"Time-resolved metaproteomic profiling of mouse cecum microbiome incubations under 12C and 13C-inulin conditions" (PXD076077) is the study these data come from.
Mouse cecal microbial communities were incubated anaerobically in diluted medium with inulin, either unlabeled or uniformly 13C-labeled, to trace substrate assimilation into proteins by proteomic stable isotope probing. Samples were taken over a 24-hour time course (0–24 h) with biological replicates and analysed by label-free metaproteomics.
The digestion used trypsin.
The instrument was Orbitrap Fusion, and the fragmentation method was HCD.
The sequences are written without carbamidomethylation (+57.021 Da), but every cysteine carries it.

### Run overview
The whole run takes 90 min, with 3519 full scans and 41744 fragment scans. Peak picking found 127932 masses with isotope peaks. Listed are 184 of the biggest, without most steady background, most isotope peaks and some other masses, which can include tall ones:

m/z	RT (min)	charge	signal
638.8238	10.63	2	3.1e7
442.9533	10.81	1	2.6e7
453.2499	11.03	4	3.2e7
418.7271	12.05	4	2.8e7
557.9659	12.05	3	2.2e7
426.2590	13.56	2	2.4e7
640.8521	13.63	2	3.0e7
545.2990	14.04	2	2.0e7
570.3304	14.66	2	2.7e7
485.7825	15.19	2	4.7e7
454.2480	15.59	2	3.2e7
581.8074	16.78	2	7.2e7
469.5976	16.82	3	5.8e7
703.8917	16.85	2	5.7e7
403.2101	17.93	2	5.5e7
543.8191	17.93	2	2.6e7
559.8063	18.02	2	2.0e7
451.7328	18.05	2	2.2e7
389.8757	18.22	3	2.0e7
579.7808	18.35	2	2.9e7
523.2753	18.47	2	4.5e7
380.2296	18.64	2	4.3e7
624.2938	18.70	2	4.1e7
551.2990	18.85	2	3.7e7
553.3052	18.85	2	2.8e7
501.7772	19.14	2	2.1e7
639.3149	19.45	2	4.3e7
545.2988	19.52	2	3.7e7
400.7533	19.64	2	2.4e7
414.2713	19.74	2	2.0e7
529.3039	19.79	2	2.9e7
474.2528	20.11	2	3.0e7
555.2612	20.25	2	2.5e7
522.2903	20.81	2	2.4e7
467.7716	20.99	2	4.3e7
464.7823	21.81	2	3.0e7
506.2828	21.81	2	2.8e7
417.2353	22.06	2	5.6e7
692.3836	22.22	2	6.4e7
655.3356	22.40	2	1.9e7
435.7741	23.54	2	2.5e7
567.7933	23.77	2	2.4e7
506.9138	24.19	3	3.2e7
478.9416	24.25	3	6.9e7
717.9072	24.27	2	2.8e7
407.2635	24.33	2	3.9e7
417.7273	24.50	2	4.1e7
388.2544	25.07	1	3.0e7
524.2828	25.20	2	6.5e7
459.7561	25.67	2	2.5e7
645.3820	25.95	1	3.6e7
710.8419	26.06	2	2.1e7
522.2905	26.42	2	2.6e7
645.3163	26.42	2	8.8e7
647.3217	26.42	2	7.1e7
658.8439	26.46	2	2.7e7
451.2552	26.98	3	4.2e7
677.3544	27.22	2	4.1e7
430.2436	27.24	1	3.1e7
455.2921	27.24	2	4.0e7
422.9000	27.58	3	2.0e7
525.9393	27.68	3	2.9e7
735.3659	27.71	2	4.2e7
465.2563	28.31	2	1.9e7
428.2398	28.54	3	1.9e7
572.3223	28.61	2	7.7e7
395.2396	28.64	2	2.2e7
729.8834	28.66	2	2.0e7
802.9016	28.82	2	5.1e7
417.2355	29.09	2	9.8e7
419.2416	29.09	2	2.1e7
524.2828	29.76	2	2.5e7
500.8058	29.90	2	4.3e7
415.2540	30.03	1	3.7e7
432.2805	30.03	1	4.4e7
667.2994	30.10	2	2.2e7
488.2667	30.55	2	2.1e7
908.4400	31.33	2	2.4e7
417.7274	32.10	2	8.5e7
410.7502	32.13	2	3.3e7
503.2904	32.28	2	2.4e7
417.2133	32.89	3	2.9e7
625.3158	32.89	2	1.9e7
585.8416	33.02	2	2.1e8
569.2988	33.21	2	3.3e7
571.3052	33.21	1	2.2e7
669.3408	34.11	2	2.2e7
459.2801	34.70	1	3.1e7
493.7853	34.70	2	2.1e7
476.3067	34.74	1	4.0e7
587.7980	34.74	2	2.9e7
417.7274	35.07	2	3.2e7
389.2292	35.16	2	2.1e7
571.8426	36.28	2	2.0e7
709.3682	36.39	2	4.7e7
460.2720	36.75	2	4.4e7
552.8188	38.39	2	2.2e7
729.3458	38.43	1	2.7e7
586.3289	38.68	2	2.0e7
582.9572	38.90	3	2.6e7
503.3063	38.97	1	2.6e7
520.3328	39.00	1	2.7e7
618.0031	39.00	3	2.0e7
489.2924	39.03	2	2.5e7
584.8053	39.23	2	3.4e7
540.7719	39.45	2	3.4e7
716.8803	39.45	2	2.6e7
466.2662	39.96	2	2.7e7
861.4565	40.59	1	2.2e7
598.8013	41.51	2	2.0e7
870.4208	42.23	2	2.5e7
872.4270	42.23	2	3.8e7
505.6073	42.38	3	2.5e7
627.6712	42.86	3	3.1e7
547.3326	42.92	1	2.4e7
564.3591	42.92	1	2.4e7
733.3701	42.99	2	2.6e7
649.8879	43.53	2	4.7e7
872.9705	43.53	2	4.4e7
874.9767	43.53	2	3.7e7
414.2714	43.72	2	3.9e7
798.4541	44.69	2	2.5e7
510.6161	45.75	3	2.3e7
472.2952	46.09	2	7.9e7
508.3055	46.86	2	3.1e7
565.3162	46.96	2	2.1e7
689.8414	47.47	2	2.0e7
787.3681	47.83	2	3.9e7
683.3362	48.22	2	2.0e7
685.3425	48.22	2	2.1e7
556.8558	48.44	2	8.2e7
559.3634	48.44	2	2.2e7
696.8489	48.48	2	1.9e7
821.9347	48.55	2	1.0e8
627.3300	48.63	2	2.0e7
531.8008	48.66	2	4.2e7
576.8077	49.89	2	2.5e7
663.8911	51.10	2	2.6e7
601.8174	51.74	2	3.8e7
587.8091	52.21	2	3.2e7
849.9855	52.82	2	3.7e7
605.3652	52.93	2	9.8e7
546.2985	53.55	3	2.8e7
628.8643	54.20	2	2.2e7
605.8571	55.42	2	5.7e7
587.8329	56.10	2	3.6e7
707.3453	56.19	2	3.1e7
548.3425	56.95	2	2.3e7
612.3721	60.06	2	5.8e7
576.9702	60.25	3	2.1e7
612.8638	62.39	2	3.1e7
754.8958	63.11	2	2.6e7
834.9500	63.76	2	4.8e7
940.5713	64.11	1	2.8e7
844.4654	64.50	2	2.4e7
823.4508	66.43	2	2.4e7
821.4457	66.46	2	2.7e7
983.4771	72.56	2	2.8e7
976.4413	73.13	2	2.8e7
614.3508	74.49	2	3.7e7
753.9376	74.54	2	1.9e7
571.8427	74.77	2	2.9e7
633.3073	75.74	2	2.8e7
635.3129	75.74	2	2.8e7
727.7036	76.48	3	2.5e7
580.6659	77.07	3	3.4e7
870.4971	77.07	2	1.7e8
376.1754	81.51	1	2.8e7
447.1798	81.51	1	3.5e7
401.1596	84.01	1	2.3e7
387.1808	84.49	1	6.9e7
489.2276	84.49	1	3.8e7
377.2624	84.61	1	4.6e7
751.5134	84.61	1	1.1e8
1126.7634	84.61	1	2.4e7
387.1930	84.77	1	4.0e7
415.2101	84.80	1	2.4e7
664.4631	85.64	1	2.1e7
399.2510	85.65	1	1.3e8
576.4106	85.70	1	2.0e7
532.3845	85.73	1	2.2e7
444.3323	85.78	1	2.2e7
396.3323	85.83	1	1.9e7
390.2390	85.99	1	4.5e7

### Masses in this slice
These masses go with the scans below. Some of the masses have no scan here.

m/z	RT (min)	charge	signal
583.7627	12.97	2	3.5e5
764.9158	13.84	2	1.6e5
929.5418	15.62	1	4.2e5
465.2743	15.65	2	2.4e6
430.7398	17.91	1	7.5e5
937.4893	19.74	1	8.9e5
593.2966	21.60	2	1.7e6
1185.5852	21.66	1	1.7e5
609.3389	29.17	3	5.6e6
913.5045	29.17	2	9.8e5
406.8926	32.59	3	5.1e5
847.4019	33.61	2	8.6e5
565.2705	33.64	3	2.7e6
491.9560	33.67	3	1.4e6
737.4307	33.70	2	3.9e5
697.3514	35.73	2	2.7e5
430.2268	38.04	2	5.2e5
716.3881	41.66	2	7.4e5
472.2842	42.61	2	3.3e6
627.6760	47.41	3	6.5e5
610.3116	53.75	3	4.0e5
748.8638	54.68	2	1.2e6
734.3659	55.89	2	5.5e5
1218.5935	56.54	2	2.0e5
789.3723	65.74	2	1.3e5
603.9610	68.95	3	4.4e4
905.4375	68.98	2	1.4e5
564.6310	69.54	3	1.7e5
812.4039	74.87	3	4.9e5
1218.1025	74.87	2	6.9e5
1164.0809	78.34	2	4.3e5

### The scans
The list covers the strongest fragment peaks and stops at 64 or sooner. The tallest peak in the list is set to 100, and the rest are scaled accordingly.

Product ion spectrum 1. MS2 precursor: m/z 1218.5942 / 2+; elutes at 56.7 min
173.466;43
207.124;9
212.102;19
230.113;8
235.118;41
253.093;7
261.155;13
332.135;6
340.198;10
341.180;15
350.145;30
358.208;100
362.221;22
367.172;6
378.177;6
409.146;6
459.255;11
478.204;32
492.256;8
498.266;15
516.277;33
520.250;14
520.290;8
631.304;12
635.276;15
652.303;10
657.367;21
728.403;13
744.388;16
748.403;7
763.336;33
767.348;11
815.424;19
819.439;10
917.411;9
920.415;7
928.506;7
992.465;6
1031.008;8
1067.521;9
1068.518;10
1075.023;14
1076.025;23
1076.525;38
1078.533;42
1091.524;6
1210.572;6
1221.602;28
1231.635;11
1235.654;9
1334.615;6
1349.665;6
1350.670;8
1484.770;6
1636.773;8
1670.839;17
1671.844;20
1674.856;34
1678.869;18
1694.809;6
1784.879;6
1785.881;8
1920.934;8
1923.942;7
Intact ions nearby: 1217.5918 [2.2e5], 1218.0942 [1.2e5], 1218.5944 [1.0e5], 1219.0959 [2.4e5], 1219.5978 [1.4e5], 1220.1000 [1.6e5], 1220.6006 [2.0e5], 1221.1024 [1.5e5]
Annotation:
261.155 → y(2)
340.198 → y(3)-18
341.180 → y(3)-17
350.145 → DPH internal
358.208 → y(3)
459.255 → y(4)
478.204 → PHDQ internal
492.256 → a(5)
498.266 → y(5)-18
516.277 → y(5)
520.250 → b(5)
631.304 → y(6)
635.276 → b(6)
744.388 → y(7)
763.336 → b(7)
815.424 → y(8)
928.506 → y(9)
1231.635 → y(12)
1670.839 → y(16)
1671.844 → y(16) 13C
Rank 1: GLDPHDQPNIDATMIALDGTPNK picked at isotope +3
ID confidence: firm, 99%
Runners-up: none

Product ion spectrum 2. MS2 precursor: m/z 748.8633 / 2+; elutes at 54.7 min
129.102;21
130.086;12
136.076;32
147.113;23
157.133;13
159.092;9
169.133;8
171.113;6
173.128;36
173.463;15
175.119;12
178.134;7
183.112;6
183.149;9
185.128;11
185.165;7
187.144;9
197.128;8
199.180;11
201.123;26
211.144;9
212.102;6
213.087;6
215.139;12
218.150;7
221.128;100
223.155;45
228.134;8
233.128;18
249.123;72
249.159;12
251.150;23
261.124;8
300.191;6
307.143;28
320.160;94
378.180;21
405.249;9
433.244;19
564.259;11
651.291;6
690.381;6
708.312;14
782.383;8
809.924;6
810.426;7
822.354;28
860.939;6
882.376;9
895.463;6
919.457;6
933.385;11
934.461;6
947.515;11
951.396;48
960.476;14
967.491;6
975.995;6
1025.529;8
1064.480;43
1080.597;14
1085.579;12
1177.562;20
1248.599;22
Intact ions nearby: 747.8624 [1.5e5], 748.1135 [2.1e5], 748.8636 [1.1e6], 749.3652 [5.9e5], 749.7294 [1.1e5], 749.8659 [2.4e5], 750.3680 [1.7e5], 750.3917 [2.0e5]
Annotation:
129.102 → y(1)-18
130.086 → y(1)-17
147.113 → y(1)
157.133 → AL-28 internal
159.092 → imm(W)
185.128 → AL internal
221.128 → a(2)
249.123 → b(2)
307.143 → y(2)
320.160 → b(3)
378.180 → y(3)
405.249 → a(4)
433.244 → b(4)
564.259 → y(4)
651.291 → y(5)
708.312 → y(6)
822.354 → y(7)
933.385 → y(8)-18
951.396 → y(8)
1064.480 → y(9)
1177.562 → y(10)
1248.599 → y(11)
Rank 1: TFALIENGSWACK
ID confidence: firm, 99%
Runners-up: none

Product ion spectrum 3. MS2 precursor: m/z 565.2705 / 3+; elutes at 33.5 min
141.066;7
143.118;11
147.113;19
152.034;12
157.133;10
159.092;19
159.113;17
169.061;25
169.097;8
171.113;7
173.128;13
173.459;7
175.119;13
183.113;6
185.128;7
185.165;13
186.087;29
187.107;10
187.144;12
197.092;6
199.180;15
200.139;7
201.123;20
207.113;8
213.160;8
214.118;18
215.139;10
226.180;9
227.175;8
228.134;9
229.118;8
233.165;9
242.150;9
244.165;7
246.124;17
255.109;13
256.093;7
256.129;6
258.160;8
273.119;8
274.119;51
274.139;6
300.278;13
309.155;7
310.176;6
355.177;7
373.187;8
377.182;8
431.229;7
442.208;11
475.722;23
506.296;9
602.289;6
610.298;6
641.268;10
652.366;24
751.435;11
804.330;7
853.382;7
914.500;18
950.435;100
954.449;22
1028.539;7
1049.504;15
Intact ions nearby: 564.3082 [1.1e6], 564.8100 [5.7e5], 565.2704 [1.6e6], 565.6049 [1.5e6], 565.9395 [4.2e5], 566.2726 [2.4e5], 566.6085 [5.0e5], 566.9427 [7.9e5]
Annotation:
147.113 → y(1)
159.092 → imm(W)
169.061 → b(2)-17
186.087 → b(2)
255.109 → b(3)-18
256.093 → b(3)-17
256.129 → SVS-18 internal
273.119 → b(3)
274.139 → SVS internal
310.176 → y(2)
355.177 → VSW-18 internal
373.187 → VSW internal
475.722 → y(7)(2+)
610.298 → y(4)
641.268 → PNEHY internal
804.330 → PNEHYY internal
853.382 → y(6)
950.435 → y(7)
1049.504 → y(8)
Rank 1: GQSVSWVPNEHYYK
ID confidence: firm, 99%
Runners-up: none

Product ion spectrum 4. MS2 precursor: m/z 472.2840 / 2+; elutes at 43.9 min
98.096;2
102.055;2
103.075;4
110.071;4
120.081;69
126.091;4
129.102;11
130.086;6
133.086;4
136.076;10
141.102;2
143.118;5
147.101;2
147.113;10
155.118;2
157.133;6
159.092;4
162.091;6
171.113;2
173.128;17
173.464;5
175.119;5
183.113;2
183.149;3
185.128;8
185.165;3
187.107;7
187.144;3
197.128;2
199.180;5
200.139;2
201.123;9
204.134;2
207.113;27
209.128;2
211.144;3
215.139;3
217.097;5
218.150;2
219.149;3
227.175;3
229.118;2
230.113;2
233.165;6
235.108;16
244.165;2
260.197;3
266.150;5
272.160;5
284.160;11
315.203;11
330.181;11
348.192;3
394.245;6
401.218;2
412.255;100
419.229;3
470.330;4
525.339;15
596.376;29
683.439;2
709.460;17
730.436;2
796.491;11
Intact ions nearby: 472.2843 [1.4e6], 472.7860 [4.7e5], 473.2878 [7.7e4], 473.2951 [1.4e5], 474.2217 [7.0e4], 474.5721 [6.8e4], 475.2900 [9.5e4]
Annotation:
120.081 → imm(F)
129.102 → y(1)-18
130.086 → y(1)-17
147.113 → y(1)
157.133 → IA-28 internal
183.149 → LP-28 internal
185.128 → IA internal
200.139 → y(2)-18
201.123 → y(2)-17
207.113 → a(2)
211.144 → LP internal
217.097 → b(2)-18
218.150 → y(2)
235.108 → b(2)
266.150 → PPA internal
272.160 → SIA internal
315.203 → y(3)
330.181 → b(3)-18
348.192 → b(3)
394.245 → y(4)-18
401.218 → b(4)-18
412.255 → y(4)
419.229 → b(4)
525.339 → y(5)
596.376 → y(6)
709.460 → y(7)
796.491 → y(8)
Rank 1: FSIALPPAK
ID confidence: firm, 99%
Runners-up: none

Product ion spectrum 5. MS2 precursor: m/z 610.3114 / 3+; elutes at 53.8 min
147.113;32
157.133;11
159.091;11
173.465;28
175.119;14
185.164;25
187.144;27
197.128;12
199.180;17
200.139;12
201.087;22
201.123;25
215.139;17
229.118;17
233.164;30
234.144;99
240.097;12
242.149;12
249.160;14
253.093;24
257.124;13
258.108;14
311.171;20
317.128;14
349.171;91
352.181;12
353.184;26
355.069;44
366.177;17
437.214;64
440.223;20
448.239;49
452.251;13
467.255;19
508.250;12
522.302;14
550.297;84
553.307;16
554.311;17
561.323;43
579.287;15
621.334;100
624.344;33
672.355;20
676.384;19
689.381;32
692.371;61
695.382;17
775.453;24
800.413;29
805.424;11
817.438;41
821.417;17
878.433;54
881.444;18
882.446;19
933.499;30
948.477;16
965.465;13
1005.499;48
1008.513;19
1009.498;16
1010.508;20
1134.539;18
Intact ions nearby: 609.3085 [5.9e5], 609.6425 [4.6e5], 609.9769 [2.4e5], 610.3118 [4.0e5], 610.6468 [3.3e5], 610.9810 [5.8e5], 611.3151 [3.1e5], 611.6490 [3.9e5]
Annotation: nothing assigned
Rank 1: unidentified
A peptide near this m/z would explain some peaks: HDLAIAAEGMQQLVDSK [z=3] - y(1) 147.113, y(2) 234.144, b(2) 253.093, y(3) 349.171, b(3) 366.177, b(4) 437.214, y(4) 448.239, b(5) 550.297, y(5) 561.323, b(6) 621.334, y(6) 689.381, b(7) 692.371, y(7) 817.438, b(8) 821.417, b(9) 878.433, y(8) 948.477, y(9) 1005.499, y(10) 1134.539

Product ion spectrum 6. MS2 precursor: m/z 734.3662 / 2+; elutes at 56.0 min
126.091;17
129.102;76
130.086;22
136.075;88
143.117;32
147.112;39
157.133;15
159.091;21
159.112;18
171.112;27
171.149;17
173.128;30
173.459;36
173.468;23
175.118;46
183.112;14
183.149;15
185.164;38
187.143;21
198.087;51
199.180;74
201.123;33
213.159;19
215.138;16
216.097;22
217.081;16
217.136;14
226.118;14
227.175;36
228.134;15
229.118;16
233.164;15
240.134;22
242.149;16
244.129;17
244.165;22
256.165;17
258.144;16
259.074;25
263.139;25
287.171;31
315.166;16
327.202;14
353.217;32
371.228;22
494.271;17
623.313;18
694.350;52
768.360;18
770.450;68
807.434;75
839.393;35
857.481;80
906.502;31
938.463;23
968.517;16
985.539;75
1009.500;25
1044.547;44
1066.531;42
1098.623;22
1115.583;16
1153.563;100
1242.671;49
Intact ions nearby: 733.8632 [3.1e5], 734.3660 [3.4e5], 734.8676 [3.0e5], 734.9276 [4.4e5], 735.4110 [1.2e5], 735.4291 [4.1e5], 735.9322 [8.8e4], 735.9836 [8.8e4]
Annotation:
175.118 → y(1)
198.087 → b(3)-18
216.097 → b(3)
226.118 → SGV-18 internal
244.129 → SGV internal
287.171 → a(4)
315.166 → b(4)
494.271 → y(4)
623.313 → y(5)
694.350 → y(6)
807.434 → y(7)
906.502 → y(8)
1066.531 → y(9)
1153.563 → y(10)
Rank 1: ASGVSCVIAETFAR
ID confidence: firm, 99%
Runners-up: none
Another precursor seems to contribute: LGTGEAVAFDMIDK [z=2] - y(1) 147.112, b(2) 171.112, y(6) 768.360, y(7) 839.393, y(8) 938.463, y(9) 1009.500

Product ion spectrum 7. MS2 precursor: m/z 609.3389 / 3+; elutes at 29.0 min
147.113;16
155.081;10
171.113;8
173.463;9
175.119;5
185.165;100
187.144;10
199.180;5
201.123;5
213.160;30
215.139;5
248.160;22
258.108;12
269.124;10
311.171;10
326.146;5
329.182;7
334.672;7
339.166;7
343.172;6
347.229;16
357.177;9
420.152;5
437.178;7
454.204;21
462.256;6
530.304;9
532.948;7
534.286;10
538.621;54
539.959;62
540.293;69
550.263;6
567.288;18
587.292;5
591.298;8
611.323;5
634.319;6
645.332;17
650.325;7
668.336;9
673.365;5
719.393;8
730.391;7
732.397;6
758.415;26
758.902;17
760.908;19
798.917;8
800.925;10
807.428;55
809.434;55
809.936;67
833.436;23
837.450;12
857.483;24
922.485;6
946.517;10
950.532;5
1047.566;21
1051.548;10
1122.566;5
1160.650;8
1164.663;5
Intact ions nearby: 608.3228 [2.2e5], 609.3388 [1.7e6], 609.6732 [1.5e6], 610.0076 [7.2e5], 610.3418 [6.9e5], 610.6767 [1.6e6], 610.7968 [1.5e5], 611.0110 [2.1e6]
Annotation:
147.113 → y(1)
185.165 → a(2)
213.160 → b(2)
248.160 → y(2)
269.124 → PGN internal
311.171 → TIN-18 internal
326.146 → PGNG internal
329.182 → TIN internal
347.229 → y(3)
454.204 → PGNGQ internal
462.256 → y(4)
538.621 → y(15)(3+)
567.288 → PGNGQI internal
591.298 → y(5)
673.365 → y(12)(2+)
719.393 → y(6)
730.391 → y(13)(2+)
758.902 → y(14)(2+)
798.917 → y(15)-17(2+)
807.428 → y(15)(2+)
833.436 → y(7)
946.517 → y(8)
1047.566 → y(9)
1160.650 → y(10)
Rank 1: LVPGNGQITINKEDVTK
ID confidence: firm, 99%
Runners-up: none

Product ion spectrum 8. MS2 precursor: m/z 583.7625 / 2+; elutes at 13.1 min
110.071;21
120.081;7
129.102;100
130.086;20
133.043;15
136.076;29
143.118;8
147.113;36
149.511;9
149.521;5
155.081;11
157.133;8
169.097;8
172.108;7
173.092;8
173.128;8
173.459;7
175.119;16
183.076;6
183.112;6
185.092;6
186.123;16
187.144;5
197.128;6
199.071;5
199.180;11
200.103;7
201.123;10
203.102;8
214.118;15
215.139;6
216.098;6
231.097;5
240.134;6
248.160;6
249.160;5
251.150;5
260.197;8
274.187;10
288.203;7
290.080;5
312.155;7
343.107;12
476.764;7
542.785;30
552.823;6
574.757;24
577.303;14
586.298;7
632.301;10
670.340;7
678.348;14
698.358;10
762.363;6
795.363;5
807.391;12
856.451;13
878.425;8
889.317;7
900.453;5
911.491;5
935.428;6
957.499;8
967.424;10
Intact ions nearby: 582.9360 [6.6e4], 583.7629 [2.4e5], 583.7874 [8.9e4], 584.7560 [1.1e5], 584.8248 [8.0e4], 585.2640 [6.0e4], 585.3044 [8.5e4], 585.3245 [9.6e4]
Annotation:
129.102 → y(1)-18
130.086 → y(1)-17
133.043 → imm(C(cam))
147.113 → y(1)
172.108 → a(2)
183.076 → b(2)-17
200.103 → b(2)
260.197 → y(2)
343.107 → b(3)-17
574.757 → prec-18(2+)
577.303 → y(5)
678.348 → y(6)
807.391 → y(7)
889.317 → b(8)-18
967.424 → y(8)
Rank 1: QACETGEMIK
ID confidence: firm, 99%
Runners-up: none

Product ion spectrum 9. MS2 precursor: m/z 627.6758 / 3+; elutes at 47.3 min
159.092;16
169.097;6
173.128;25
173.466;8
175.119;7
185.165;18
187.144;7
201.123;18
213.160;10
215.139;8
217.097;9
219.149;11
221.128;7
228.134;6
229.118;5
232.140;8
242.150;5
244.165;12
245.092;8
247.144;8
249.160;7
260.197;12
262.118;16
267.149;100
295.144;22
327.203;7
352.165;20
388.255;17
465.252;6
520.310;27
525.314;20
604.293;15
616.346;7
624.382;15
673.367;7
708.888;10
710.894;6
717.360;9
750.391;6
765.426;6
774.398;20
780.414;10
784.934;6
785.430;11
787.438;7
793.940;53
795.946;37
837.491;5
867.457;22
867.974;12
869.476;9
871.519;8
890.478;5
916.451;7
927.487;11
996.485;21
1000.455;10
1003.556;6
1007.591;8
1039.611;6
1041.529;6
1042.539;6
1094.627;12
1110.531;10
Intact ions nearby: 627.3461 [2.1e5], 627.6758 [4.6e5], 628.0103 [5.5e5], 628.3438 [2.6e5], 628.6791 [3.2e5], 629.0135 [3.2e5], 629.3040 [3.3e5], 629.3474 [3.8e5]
Annotation:
228.134 → LN internal
242.150 → GLA internal
260.197 → y(2)
267.149 → a(2)
295.144 → b(2)
327.203 → LNV internal
352.165 → b(3)
388.255 → y(4)
465.252 → b(4)
525.314 → y(5)
616.346 → y(12)(2+)
624.382 → y(6)
673.367 → y(13)(2+)
708.888 → y(14)(2+)
765.426 → y(15)(2+)
784.934 → y(16)-18(2+)
785.430 → y(16)-17(2+)
793.940 → y(16)(2+)
837.491 → y(8)
1007.591 → y(10)
1094.627 → y(11)
Rank 1: FFGLANHSGLNVVHGALK
ID confidence: firm, 99%
Runners-up: none

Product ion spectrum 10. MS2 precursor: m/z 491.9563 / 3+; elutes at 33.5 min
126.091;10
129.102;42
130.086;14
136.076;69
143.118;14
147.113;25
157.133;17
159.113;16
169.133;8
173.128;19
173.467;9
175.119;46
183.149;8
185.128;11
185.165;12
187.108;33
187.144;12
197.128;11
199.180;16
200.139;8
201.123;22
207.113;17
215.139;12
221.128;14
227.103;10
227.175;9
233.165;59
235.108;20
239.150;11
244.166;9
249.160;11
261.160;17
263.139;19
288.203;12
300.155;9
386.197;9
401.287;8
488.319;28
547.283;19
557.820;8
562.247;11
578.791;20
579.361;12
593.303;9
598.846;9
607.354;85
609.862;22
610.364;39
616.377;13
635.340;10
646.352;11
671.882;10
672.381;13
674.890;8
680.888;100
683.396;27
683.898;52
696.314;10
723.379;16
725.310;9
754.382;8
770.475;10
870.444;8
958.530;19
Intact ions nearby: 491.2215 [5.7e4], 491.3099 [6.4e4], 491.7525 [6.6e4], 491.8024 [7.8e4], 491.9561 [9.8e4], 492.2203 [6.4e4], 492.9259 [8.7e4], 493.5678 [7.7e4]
Annotation:
175.119 → y(1)
233.165 → a(2)
261.160 → b(2)
288.203 → y(2)
401.287 → y(3)
488.319 → y(4)
557.820 → y(10)(2+)
598.846 → y(11)-17(2+)
607.354 → y(11)(2+)
616.377 → y(5)
671.882 → y(12)-18(2+)
672.381 → y(12)-17(2+)
680.888 → y(12)(2+)
958.530 → y(9)
Rank 1: IFVRPSGTQSLLR
ID confidence: firm, 99%
Runners-up: none

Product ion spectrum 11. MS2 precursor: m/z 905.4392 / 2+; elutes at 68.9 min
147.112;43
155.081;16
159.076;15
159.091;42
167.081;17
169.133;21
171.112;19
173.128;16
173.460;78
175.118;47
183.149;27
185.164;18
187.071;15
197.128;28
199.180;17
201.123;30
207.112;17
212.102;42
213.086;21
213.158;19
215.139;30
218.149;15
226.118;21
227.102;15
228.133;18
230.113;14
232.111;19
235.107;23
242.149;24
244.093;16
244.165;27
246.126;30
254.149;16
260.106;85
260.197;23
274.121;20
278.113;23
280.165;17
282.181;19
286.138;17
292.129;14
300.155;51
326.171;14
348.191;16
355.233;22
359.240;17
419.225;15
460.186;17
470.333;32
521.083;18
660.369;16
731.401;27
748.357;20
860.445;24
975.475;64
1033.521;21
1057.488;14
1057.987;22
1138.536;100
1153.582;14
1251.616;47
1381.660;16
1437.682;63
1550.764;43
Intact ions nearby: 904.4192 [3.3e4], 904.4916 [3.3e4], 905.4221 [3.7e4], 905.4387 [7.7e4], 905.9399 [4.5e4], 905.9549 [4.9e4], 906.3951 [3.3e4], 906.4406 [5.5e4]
Annotation:
175.118 → y(1)
232.111 → a(2)
260.106 → b(2)
300.155 → IGE internal
359.240 → y(3)
460.186 → CIGE internal
660.369 → y(6)
731.401 → y(7)
860.445 → y(8)
975.475 → y(9)
1138.536 → y(10)
1251.616 → y(11)
1437.682 → y(13)
1550.764 → y(14)
Rank 1: VCIGEIYDEATAEAIR
ID confidence: firm, 99%
Runners-up: none

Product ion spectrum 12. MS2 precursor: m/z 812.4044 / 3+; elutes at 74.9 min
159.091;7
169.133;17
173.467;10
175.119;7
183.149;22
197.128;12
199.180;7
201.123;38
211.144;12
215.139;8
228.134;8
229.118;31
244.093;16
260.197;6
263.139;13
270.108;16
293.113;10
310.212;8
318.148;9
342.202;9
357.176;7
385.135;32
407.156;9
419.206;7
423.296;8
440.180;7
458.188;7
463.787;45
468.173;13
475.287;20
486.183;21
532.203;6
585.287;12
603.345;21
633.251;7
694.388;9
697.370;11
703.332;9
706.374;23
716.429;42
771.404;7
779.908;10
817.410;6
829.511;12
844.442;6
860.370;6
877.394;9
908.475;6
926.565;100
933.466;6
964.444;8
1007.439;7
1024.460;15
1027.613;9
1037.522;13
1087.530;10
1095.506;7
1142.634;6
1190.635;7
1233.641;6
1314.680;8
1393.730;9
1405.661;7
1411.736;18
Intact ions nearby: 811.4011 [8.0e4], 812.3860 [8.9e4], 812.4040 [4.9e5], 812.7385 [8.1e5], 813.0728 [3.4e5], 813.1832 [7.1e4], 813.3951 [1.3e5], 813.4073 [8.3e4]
Annotation:
183.149 → PI-28 internal
201.123 → a(2)
211.144 → PI internal
228.134 → LN internal
229.118 → b(2)
244.093 → NE internal
260.197 → y(2)
270.108 → PGD internal
293.113 → EY internal
342.202 → b(3)
357.176 → LNE internal
385.135 → PGDD internal
407.156 → NEY internal
440.180 → YEF internal
463.787 → y(9)(2+)
475.287 → y(5)
486.183 → PGDDT internal
585.287 → b(5)
603.345 → y(6)
697.370 → y(14)-18(2+)
706.374 → y(14)(2+)
716.429 → y(7)
779.908 → y(15)(2+)
829.511 → y(8)
860.370 → b(7)-17
877.394 → b(7)
926.565 → y(9)
1007.439 → b(8)-17
1024.460 → b(8)
1027.613 → y(10)
1142.634 → y(11)
1314.680 → y(13)
1393.730 → y(14)-18
1411.736 → y(14)
Rank 1: DLLNEYEFPGDDTPIIQGSALK
ID confidence: firm, 99%
Runners-up: none

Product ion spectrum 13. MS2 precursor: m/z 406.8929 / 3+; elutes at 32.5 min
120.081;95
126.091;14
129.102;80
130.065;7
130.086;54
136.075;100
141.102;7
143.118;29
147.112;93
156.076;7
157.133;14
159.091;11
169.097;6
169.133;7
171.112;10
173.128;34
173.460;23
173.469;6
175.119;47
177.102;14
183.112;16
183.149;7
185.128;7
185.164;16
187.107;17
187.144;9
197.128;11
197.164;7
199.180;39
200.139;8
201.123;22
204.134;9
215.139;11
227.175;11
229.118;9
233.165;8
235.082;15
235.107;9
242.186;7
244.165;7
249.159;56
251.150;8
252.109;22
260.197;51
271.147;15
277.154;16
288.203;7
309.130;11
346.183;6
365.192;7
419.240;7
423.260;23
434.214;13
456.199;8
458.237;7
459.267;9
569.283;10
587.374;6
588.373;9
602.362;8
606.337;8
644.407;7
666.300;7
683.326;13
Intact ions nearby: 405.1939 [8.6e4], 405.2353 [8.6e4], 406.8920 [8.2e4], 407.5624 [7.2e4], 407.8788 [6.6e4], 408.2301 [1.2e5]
Annotation:
120.081 → imm(F)
129.102 → y(1)-18
130.086 → y(1)-17
136.075 → imm(Y)
147.112 → y(1)
200.139 → a(2)
242.186 → y(2)-18
260.197 → y(2)
309.130 → NHG internal
365.192 → b(3)
423.260 → y(3)
456.199 → NHGF internal
569.283 → b(5)
666.300 → b(6)-17
683.326 → b(6)
Rank 1: INHGFNLYIK
ID confidence: firm, 99%
Runners-up: none

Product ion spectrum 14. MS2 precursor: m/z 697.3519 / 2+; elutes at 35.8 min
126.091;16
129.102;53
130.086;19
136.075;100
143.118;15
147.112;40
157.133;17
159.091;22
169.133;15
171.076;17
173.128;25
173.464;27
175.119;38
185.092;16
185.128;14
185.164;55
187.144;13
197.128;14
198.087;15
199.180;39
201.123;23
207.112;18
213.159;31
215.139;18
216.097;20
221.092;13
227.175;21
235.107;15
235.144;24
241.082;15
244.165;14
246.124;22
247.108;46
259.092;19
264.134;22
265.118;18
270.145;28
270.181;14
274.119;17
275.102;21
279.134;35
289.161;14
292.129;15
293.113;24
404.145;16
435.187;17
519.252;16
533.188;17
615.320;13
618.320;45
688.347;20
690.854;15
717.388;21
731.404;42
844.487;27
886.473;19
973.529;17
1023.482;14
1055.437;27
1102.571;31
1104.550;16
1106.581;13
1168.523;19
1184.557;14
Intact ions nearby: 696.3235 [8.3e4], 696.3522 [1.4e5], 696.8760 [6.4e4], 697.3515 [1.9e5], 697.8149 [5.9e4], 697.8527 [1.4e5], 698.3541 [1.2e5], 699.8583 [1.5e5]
Annotation:
136.075 → imm(Y)
175.119 → y(1)
264.134 → a(2)
274.119 → b(2)-18
275.102 → b(2)-17
292.129 → b(2)
404.145 → b(3)-17
519.252 → y(4)
533.188 → b(4)-17
618.320 → y(5)
688.347 → prec-18(2+)
731.404 → y(6)
844.487 → y(7)
973.529 → y(8)
1102.571 → y(9)
Rank 1: QYEELIVENTR
ID confidence: firm, 99%
Runners-up: none

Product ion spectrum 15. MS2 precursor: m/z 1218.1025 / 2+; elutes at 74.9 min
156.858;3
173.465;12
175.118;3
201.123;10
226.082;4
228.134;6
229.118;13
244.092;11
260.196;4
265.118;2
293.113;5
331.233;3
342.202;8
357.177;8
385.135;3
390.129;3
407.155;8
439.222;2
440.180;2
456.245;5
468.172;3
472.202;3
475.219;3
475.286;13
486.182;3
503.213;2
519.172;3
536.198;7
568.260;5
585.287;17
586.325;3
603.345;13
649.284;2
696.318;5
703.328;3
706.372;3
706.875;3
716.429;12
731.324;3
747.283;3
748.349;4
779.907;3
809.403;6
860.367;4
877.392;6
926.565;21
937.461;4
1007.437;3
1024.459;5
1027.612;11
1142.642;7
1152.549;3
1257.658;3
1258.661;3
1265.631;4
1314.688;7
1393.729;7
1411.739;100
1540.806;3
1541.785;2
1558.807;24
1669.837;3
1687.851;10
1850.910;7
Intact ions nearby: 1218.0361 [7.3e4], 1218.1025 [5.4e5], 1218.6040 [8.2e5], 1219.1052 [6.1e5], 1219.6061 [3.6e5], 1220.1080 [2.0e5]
Same neutral mass as scan 12, in a different charge state and at about the same time. Recurring here: that scan's y(7), y(9), y(10), y(11), y(13), y(14), y(14)(2+) and y(15)(2+).
Annotation:
201.123 → a(2)
226.082 → NE-18 internal
228.134 → LN internal
229.118 → b(2)
244.092 → NE internal
260.196 → y(2)
265.118 → EY-28 internal
293.113 → EY internal
331.233 → y(3)
342.202 → b(3)
357.177 → LNE internal
385.135 → PGDD internal
407.155 → NEY internal
439.222 → b(4)-17
440.180 → YEF internal
456.245 → b(4)
475.286 → y(5)
486.182 → PGDDT internal
536.198 → NEYE internal
568.260 → b(5)-17
585.287 → b(5)
603.345 → y(6)
706.372 → y(14)(2+)
706.875 → y(14)(2+) 13C
716.429 → y(7)
731.324 → b(6)-17
748.349 → b(6)
779.907 → y(15)(2+)
860.367 → b(7)-17
877.392 → b(7)
926.565 → y(9)
1007.437 → b(8)-17
1024.459 → b(8)
1027.612 → y(10)
1142.642 → y(11)
1257.658 → y(12)
1258.661 → y(12) 13C
1314.688 → y(13)
1393.729 → y(14)-18
1411.739 → y(14)
1540.806 → y(15)-18
1541.785 → y(15)-17
1558.807 → y(15)
1669.837 → y(16)-18
1687.851 → y(16)
1850.910 → y(17)
Rank 1: DLLNEYEFPGDDTPIIQGSALK
ID confidence: firm, 99%
Runners-up: none

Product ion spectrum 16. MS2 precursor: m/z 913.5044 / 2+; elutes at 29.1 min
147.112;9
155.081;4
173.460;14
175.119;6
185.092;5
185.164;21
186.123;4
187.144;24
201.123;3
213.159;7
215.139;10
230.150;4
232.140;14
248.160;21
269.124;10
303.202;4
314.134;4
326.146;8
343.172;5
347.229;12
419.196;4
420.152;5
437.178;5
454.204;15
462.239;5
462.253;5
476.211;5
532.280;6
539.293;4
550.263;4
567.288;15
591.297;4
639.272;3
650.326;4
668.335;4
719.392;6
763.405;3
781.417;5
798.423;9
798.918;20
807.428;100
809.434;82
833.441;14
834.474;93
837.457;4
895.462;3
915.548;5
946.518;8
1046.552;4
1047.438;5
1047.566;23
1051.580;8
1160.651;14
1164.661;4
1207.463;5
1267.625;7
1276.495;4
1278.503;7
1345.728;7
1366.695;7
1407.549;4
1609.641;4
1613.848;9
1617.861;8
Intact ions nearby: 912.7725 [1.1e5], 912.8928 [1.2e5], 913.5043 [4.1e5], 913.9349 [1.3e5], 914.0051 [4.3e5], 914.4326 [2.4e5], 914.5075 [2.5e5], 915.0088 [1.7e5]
Same neutral mass as scan 7, at another charge and at about the same time. Recurring here: scan 7's y(4), y(5), y(6), y(7), y(8), y(9), y(10) and y(15)(2+).
Annotation:
147.112 → y(1)
185.164 → a(2)
213.159 → b(2)
230.150 → y(2)-18
248.160 → y(2)
269.124 → PGN internal
326.146 → PGNG internal
347.229 → y(3)
454.204 → PGNGQ internal
462.253 → y(4)
567.288 → PGNGQI internal
591.297 → y(5)
719.392 → y(6)
781.417 → b(15)-17(2+)
798.423 → y(15)-18(2+)
798.918 → y(15)-17(2+)
807.428 → y(15)(2+)
833.441 → y(7)
946.518 → y(8)
1047.566 → y(9)
1160.651 → y(10)
1345.728 → y(12)
1613.848 → y(15)
Rank 1: LVPGNGQITINKEDVTK
ID confidence: firm, 99%
Runners-up: none

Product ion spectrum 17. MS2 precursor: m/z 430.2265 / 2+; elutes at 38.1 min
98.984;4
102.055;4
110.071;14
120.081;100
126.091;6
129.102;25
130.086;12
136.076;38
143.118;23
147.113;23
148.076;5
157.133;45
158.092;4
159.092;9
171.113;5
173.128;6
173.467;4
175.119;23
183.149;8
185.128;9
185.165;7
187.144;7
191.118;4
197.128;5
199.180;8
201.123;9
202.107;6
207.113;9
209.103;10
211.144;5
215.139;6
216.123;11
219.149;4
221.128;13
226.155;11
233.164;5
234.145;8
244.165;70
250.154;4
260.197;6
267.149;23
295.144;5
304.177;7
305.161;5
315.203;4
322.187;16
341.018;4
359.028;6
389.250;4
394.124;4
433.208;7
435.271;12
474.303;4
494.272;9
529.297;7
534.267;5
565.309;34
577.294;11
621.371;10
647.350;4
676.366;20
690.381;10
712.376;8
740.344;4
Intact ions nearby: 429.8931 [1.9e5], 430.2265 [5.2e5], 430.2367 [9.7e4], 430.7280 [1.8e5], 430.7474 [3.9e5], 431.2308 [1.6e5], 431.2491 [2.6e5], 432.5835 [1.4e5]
Annotation:
120.081 → imm(F)
158.092 → y(1)-17
175.119 → y(1)
267.149 → a(2)
295.144 → b(2)
304.177 → y(2)-18
305.161 → y(2)-17
322.187 → y(2)
494.272 → y(4)
565.309 → y(5)
712.376 → y(6)
Rank 1: FFATAFR
ID confidence: firm, 99%
Runners-up: none

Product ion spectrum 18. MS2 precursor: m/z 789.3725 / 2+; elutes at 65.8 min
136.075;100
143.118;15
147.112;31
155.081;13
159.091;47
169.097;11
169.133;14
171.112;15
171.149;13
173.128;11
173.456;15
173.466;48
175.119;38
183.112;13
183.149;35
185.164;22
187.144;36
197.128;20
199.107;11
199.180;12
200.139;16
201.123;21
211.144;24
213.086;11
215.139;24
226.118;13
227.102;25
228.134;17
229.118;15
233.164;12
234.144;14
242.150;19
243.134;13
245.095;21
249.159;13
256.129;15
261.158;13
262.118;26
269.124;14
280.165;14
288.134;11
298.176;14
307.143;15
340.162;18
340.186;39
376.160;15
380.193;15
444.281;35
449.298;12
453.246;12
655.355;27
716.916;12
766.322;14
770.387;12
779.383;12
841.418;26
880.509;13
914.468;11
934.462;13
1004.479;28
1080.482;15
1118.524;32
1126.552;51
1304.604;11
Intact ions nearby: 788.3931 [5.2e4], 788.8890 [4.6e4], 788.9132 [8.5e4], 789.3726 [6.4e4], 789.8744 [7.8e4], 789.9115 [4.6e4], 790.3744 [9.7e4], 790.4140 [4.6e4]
Annotation:
136.075 → imm(Y)
155.081 → b(2)-18
159.091 → imm(W)
175.119 → y(1)
256.129 → b(3)-18
655.355 → y(5)
770.387 → y(6)
841.418 → y(7)
1004.479 → y(8)
1118.524 → y(9)
1304.604 → y(10)
Rank 1: ATTWNYADIGYFR
ID confidence: firm, 99%
Runners-up: none

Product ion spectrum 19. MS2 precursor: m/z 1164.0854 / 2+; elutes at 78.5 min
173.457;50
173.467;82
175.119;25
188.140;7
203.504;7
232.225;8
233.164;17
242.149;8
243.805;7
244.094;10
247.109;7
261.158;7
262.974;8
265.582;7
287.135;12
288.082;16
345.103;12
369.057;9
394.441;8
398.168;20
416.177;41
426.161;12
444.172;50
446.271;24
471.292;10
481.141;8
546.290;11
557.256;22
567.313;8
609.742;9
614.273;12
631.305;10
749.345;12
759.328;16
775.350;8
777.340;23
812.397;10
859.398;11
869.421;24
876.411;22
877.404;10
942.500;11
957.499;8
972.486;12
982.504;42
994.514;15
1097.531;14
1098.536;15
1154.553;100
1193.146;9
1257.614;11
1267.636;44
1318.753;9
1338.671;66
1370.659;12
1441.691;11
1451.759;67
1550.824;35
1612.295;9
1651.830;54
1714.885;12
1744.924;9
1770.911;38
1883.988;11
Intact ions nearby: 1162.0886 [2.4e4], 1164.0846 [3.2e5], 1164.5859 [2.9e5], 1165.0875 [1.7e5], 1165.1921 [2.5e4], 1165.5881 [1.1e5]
Annotation:
175.119 → y(1)
242.149 → AIG internal
288.082 → b(3)
345.103 → b(4)
416.177 → a(5)
426.161 → b(5)-18
444.172 → b(5)
446.271 → y(4)
557.256 → b(6)
614.273 → b(7)
749.345 → a(8)
759.328 → b(8)-18
777.340 → b(8)
812.397 → y(7)
869.421 → y(8)
876.411 → b(9)
942.500 → y(18)(2+)
982.504 → y(9)
1097.531 → y(10)
1098.536 → y(10) 13C
1154.553 → y(11)
1267.636 → y(12)
1338.671 → y(13)
1451.759 → y(14)
1550.824 → y(15)
1770.911 → y(17)
1883.988 → y(18)
Rank 1: N(deam)GDGVIGYVLAIGDIGHNDSIAR
ID confidence: good, 95%
Runners-up: none

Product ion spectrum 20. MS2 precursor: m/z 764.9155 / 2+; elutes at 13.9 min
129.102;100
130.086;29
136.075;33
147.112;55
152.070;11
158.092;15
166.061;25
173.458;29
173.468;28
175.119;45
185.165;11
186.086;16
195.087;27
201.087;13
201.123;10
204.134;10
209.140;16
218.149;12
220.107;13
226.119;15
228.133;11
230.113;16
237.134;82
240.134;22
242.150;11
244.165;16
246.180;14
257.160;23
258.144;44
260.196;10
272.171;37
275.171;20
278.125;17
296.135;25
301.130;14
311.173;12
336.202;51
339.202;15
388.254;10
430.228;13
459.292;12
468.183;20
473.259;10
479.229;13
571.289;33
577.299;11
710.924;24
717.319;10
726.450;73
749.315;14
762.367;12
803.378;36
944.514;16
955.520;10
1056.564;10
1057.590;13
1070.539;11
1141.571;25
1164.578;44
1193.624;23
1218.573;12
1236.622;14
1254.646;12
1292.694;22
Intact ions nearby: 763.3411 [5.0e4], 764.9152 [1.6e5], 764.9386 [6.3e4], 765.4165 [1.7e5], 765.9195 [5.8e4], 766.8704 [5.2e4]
Annotation:
129.102 → y(1)-18
130.086 → y(1)-17
147.112 → y(1)
209.140 → a(2)
237.134 → b(2)
242.150 → IQ internal
257.160 → y(2)-18
258.144 → y(2)-17
275.171 → y(2)
336.202 → b(3)
339.202 → PGLA internal
388.254 → y(3)
459.292 → y(4)
468.183 → HTND internal
473.259 → b(4)
479.229 → b(9)(2+)
571.289 → b(11)(2+)
726.450 → y(7)
803.378 → b(7)
955.520 → y(9)
1056.564 → y(10)
1070.539 → b(10)
1141.571 → b(11)
1193.624 → y(11)
1254.646 → b(12)
1292.694 → y(12)
Rank 1: VHVHTNDPGLAIQK
ID confidence: firm, 99%
Runners-up: none

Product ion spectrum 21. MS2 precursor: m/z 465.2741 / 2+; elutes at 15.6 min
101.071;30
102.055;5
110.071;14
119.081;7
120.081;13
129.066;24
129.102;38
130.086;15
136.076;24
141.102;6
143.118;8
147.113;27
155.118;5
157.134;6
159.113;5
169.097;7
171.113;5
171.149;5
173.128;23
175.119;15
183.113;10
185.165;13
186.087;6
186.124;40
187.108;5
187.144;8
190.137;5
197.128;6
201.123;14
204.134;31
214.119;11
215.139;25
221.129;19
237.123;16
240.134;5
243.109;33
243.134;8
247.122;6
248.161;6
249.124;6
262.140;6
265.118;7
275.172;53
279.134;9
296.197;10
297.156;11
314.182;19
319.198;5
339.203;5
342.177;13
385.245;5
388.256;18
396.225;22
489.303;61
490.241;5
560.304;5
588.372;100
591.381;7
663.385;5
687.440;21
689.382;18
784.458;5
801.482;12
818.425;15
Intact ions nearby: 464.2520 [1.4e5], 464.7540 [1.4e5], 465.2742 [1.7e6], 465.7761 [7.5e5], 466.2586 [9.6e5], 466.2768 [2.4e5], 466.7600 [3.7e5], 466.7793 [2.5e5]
Annotation:
101.071 → a(2)
129.066 → b(2)
129.102 → y(1)-18
130.086 → y(1)-17
147.113 → y(1)
173.128 → VT-28 internal
183.113 → VT-18 internal
186.087 → AN internal
186.124 → y(2)-18
187.108 → y(2)-17
187.144 → TI-28 internal
197.128 → TI-18 internal
201.123 → VT internal
204.134 → y(2)
214.119 → NV internal
215.139 → TI internal
243.109 → b(3)
275.172 → y(3)
314.182 → a(4)
342.177 → b(4)
385.245 → VTIA internal
388.256 → y(4)
489.303 → y(5)
588.372 → y(6)
687.440 → y(7)
784.458 → y(8)-17
801.482 → y(8)
Rank 1: GANVVTIAGK
ID confidence: firm, 99%
Runners-up: none

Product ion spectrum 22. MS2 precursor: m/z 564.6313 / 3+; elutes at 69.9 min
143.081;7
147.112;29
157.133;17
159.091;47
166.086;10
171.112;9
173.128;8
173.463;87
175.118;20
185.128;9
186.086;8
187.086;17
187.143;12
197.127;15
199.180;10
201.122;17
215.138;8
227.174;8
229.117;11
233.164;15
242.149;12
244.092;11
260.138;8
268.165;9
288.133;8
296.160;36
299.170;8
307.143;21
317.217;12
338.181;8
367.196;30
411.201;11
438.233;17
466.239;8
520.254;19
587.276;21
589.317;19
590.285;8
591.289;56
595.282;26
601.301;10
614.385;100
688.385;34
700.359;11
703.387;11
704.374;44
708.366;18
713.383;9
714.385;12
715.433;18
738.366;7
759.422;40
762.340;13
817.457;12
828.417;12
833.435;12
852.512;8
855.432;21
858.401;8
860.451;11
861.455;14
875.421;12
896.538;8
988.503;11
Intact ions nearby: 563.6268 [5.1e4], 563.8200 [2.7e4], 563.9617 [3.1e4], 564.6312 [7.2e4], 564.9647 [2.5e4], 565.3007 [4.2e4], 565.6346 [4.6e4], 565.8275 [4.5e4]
Annotation:
147.112 → y(1)
307.143 → y(2)
520.254 → y(4)
591.289 → y(5)
704.374 → y(6)
762.340 → b(7)
817.457 → y(7)
858.401 → b(8)-17
875.421 → b(8)
988.503 → b(9)
Rank 1: AGNYQIDLLLANVCK
ID confidence: firm, 99%
Runners-up: none

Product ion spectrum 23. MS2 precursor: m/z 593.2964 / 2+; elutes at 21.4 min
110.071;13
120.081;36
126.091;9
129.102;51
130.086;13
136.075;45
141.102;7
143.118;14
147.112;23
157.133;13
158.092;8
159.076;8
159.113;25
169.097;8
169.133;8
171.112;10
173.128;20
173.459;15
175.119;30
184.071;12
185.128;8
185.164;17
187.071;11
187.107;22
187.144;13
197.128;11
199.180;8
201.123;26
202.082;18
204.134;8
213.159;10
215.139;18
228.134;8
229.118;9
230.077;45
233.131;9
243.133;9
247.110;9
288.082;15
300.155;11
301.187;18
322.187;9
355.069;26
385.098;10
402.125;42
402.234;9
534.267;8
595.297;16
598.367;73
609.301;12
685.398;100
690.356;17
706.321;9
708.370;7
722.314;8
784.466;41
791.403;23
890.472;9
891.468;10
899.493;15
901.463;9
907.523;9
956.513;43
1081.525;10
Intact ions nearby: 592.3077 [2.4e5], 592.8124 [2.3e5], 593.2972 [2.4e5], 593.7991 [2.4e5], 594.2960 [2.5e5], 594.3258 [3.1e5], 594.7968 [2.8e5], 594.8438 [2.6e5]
Annotation:
158.092 → y(1)-17
175.119 → y(1)
202.082 → a(2)
230.077 → b(2)
288.082 → DGD internal
385.098 → b(4)-17
402.125 → b(4)
598.367 → y(6)
685.398 → y(7)
784.466 → y(8)
899.493 → y(9)
956.513 → y(10)
Rank 1: NDGDVSPAAALR
ID confidence: firm, 99%
Runners-up: none

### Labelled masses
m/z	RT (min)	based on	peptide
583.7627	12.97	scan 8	QACETGEMIK
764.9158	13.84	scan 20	VHVHTNDPGLAIQK
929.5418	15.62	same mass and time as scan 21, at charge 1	GANVVTIAGK
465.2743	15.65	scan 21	GANVVTIAGK
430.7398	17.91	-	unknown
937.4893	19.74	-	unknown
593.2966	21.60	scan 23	NDGDVSPAAALR
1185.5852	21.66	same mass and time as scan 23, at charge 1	NDGDVSPAAALR
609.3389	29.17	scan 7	LVPGNGQITINKEDVTK
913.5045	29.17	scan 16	LVPGNGQITINKEDVTK
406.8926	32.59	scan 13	INHGFNLYIK
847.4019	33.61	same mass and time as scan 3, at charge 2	GQSVSWVPNEHYYK
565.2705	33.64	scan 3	GQSVSWVPNEHYYK
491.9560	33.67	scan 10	IFVRPSGTQSLLR
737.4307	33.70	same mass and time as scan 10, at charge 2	IFVRPSGTQSLLR
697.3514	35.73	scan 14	QYEELIVENTR
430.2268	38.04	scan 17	FFATAFR
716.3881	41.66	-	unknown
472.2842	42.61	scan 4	FSIALPPAK
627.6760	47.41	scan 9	FFGLANHSGLNVVHGALK
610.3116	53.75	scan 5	unknown
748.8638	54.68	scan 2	TFALIENGSWACK
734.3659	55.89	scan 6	ASGVSCVIAETFAR
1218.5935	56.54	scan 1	GLDPHDQPNIDATMIALDGTPNK picked at isotope +3
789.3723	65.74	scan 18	ATTWNYADIGYFR
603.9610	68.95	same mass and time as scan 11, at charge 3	VCIGEIYDEATAEAIR
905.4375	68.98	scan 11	VCIGEIYDEATAEAIR
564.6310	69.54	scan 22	AGNYQIDLLLANVCK
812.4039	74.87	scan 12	DLLNEYEFPGDDTPIIQGSALK
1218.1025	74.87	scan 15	DLLNEYEFPGDDTPIIQGSALK
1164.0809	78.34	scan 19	N(deam)GDGVIGYVLAIGDIGHNDSIAR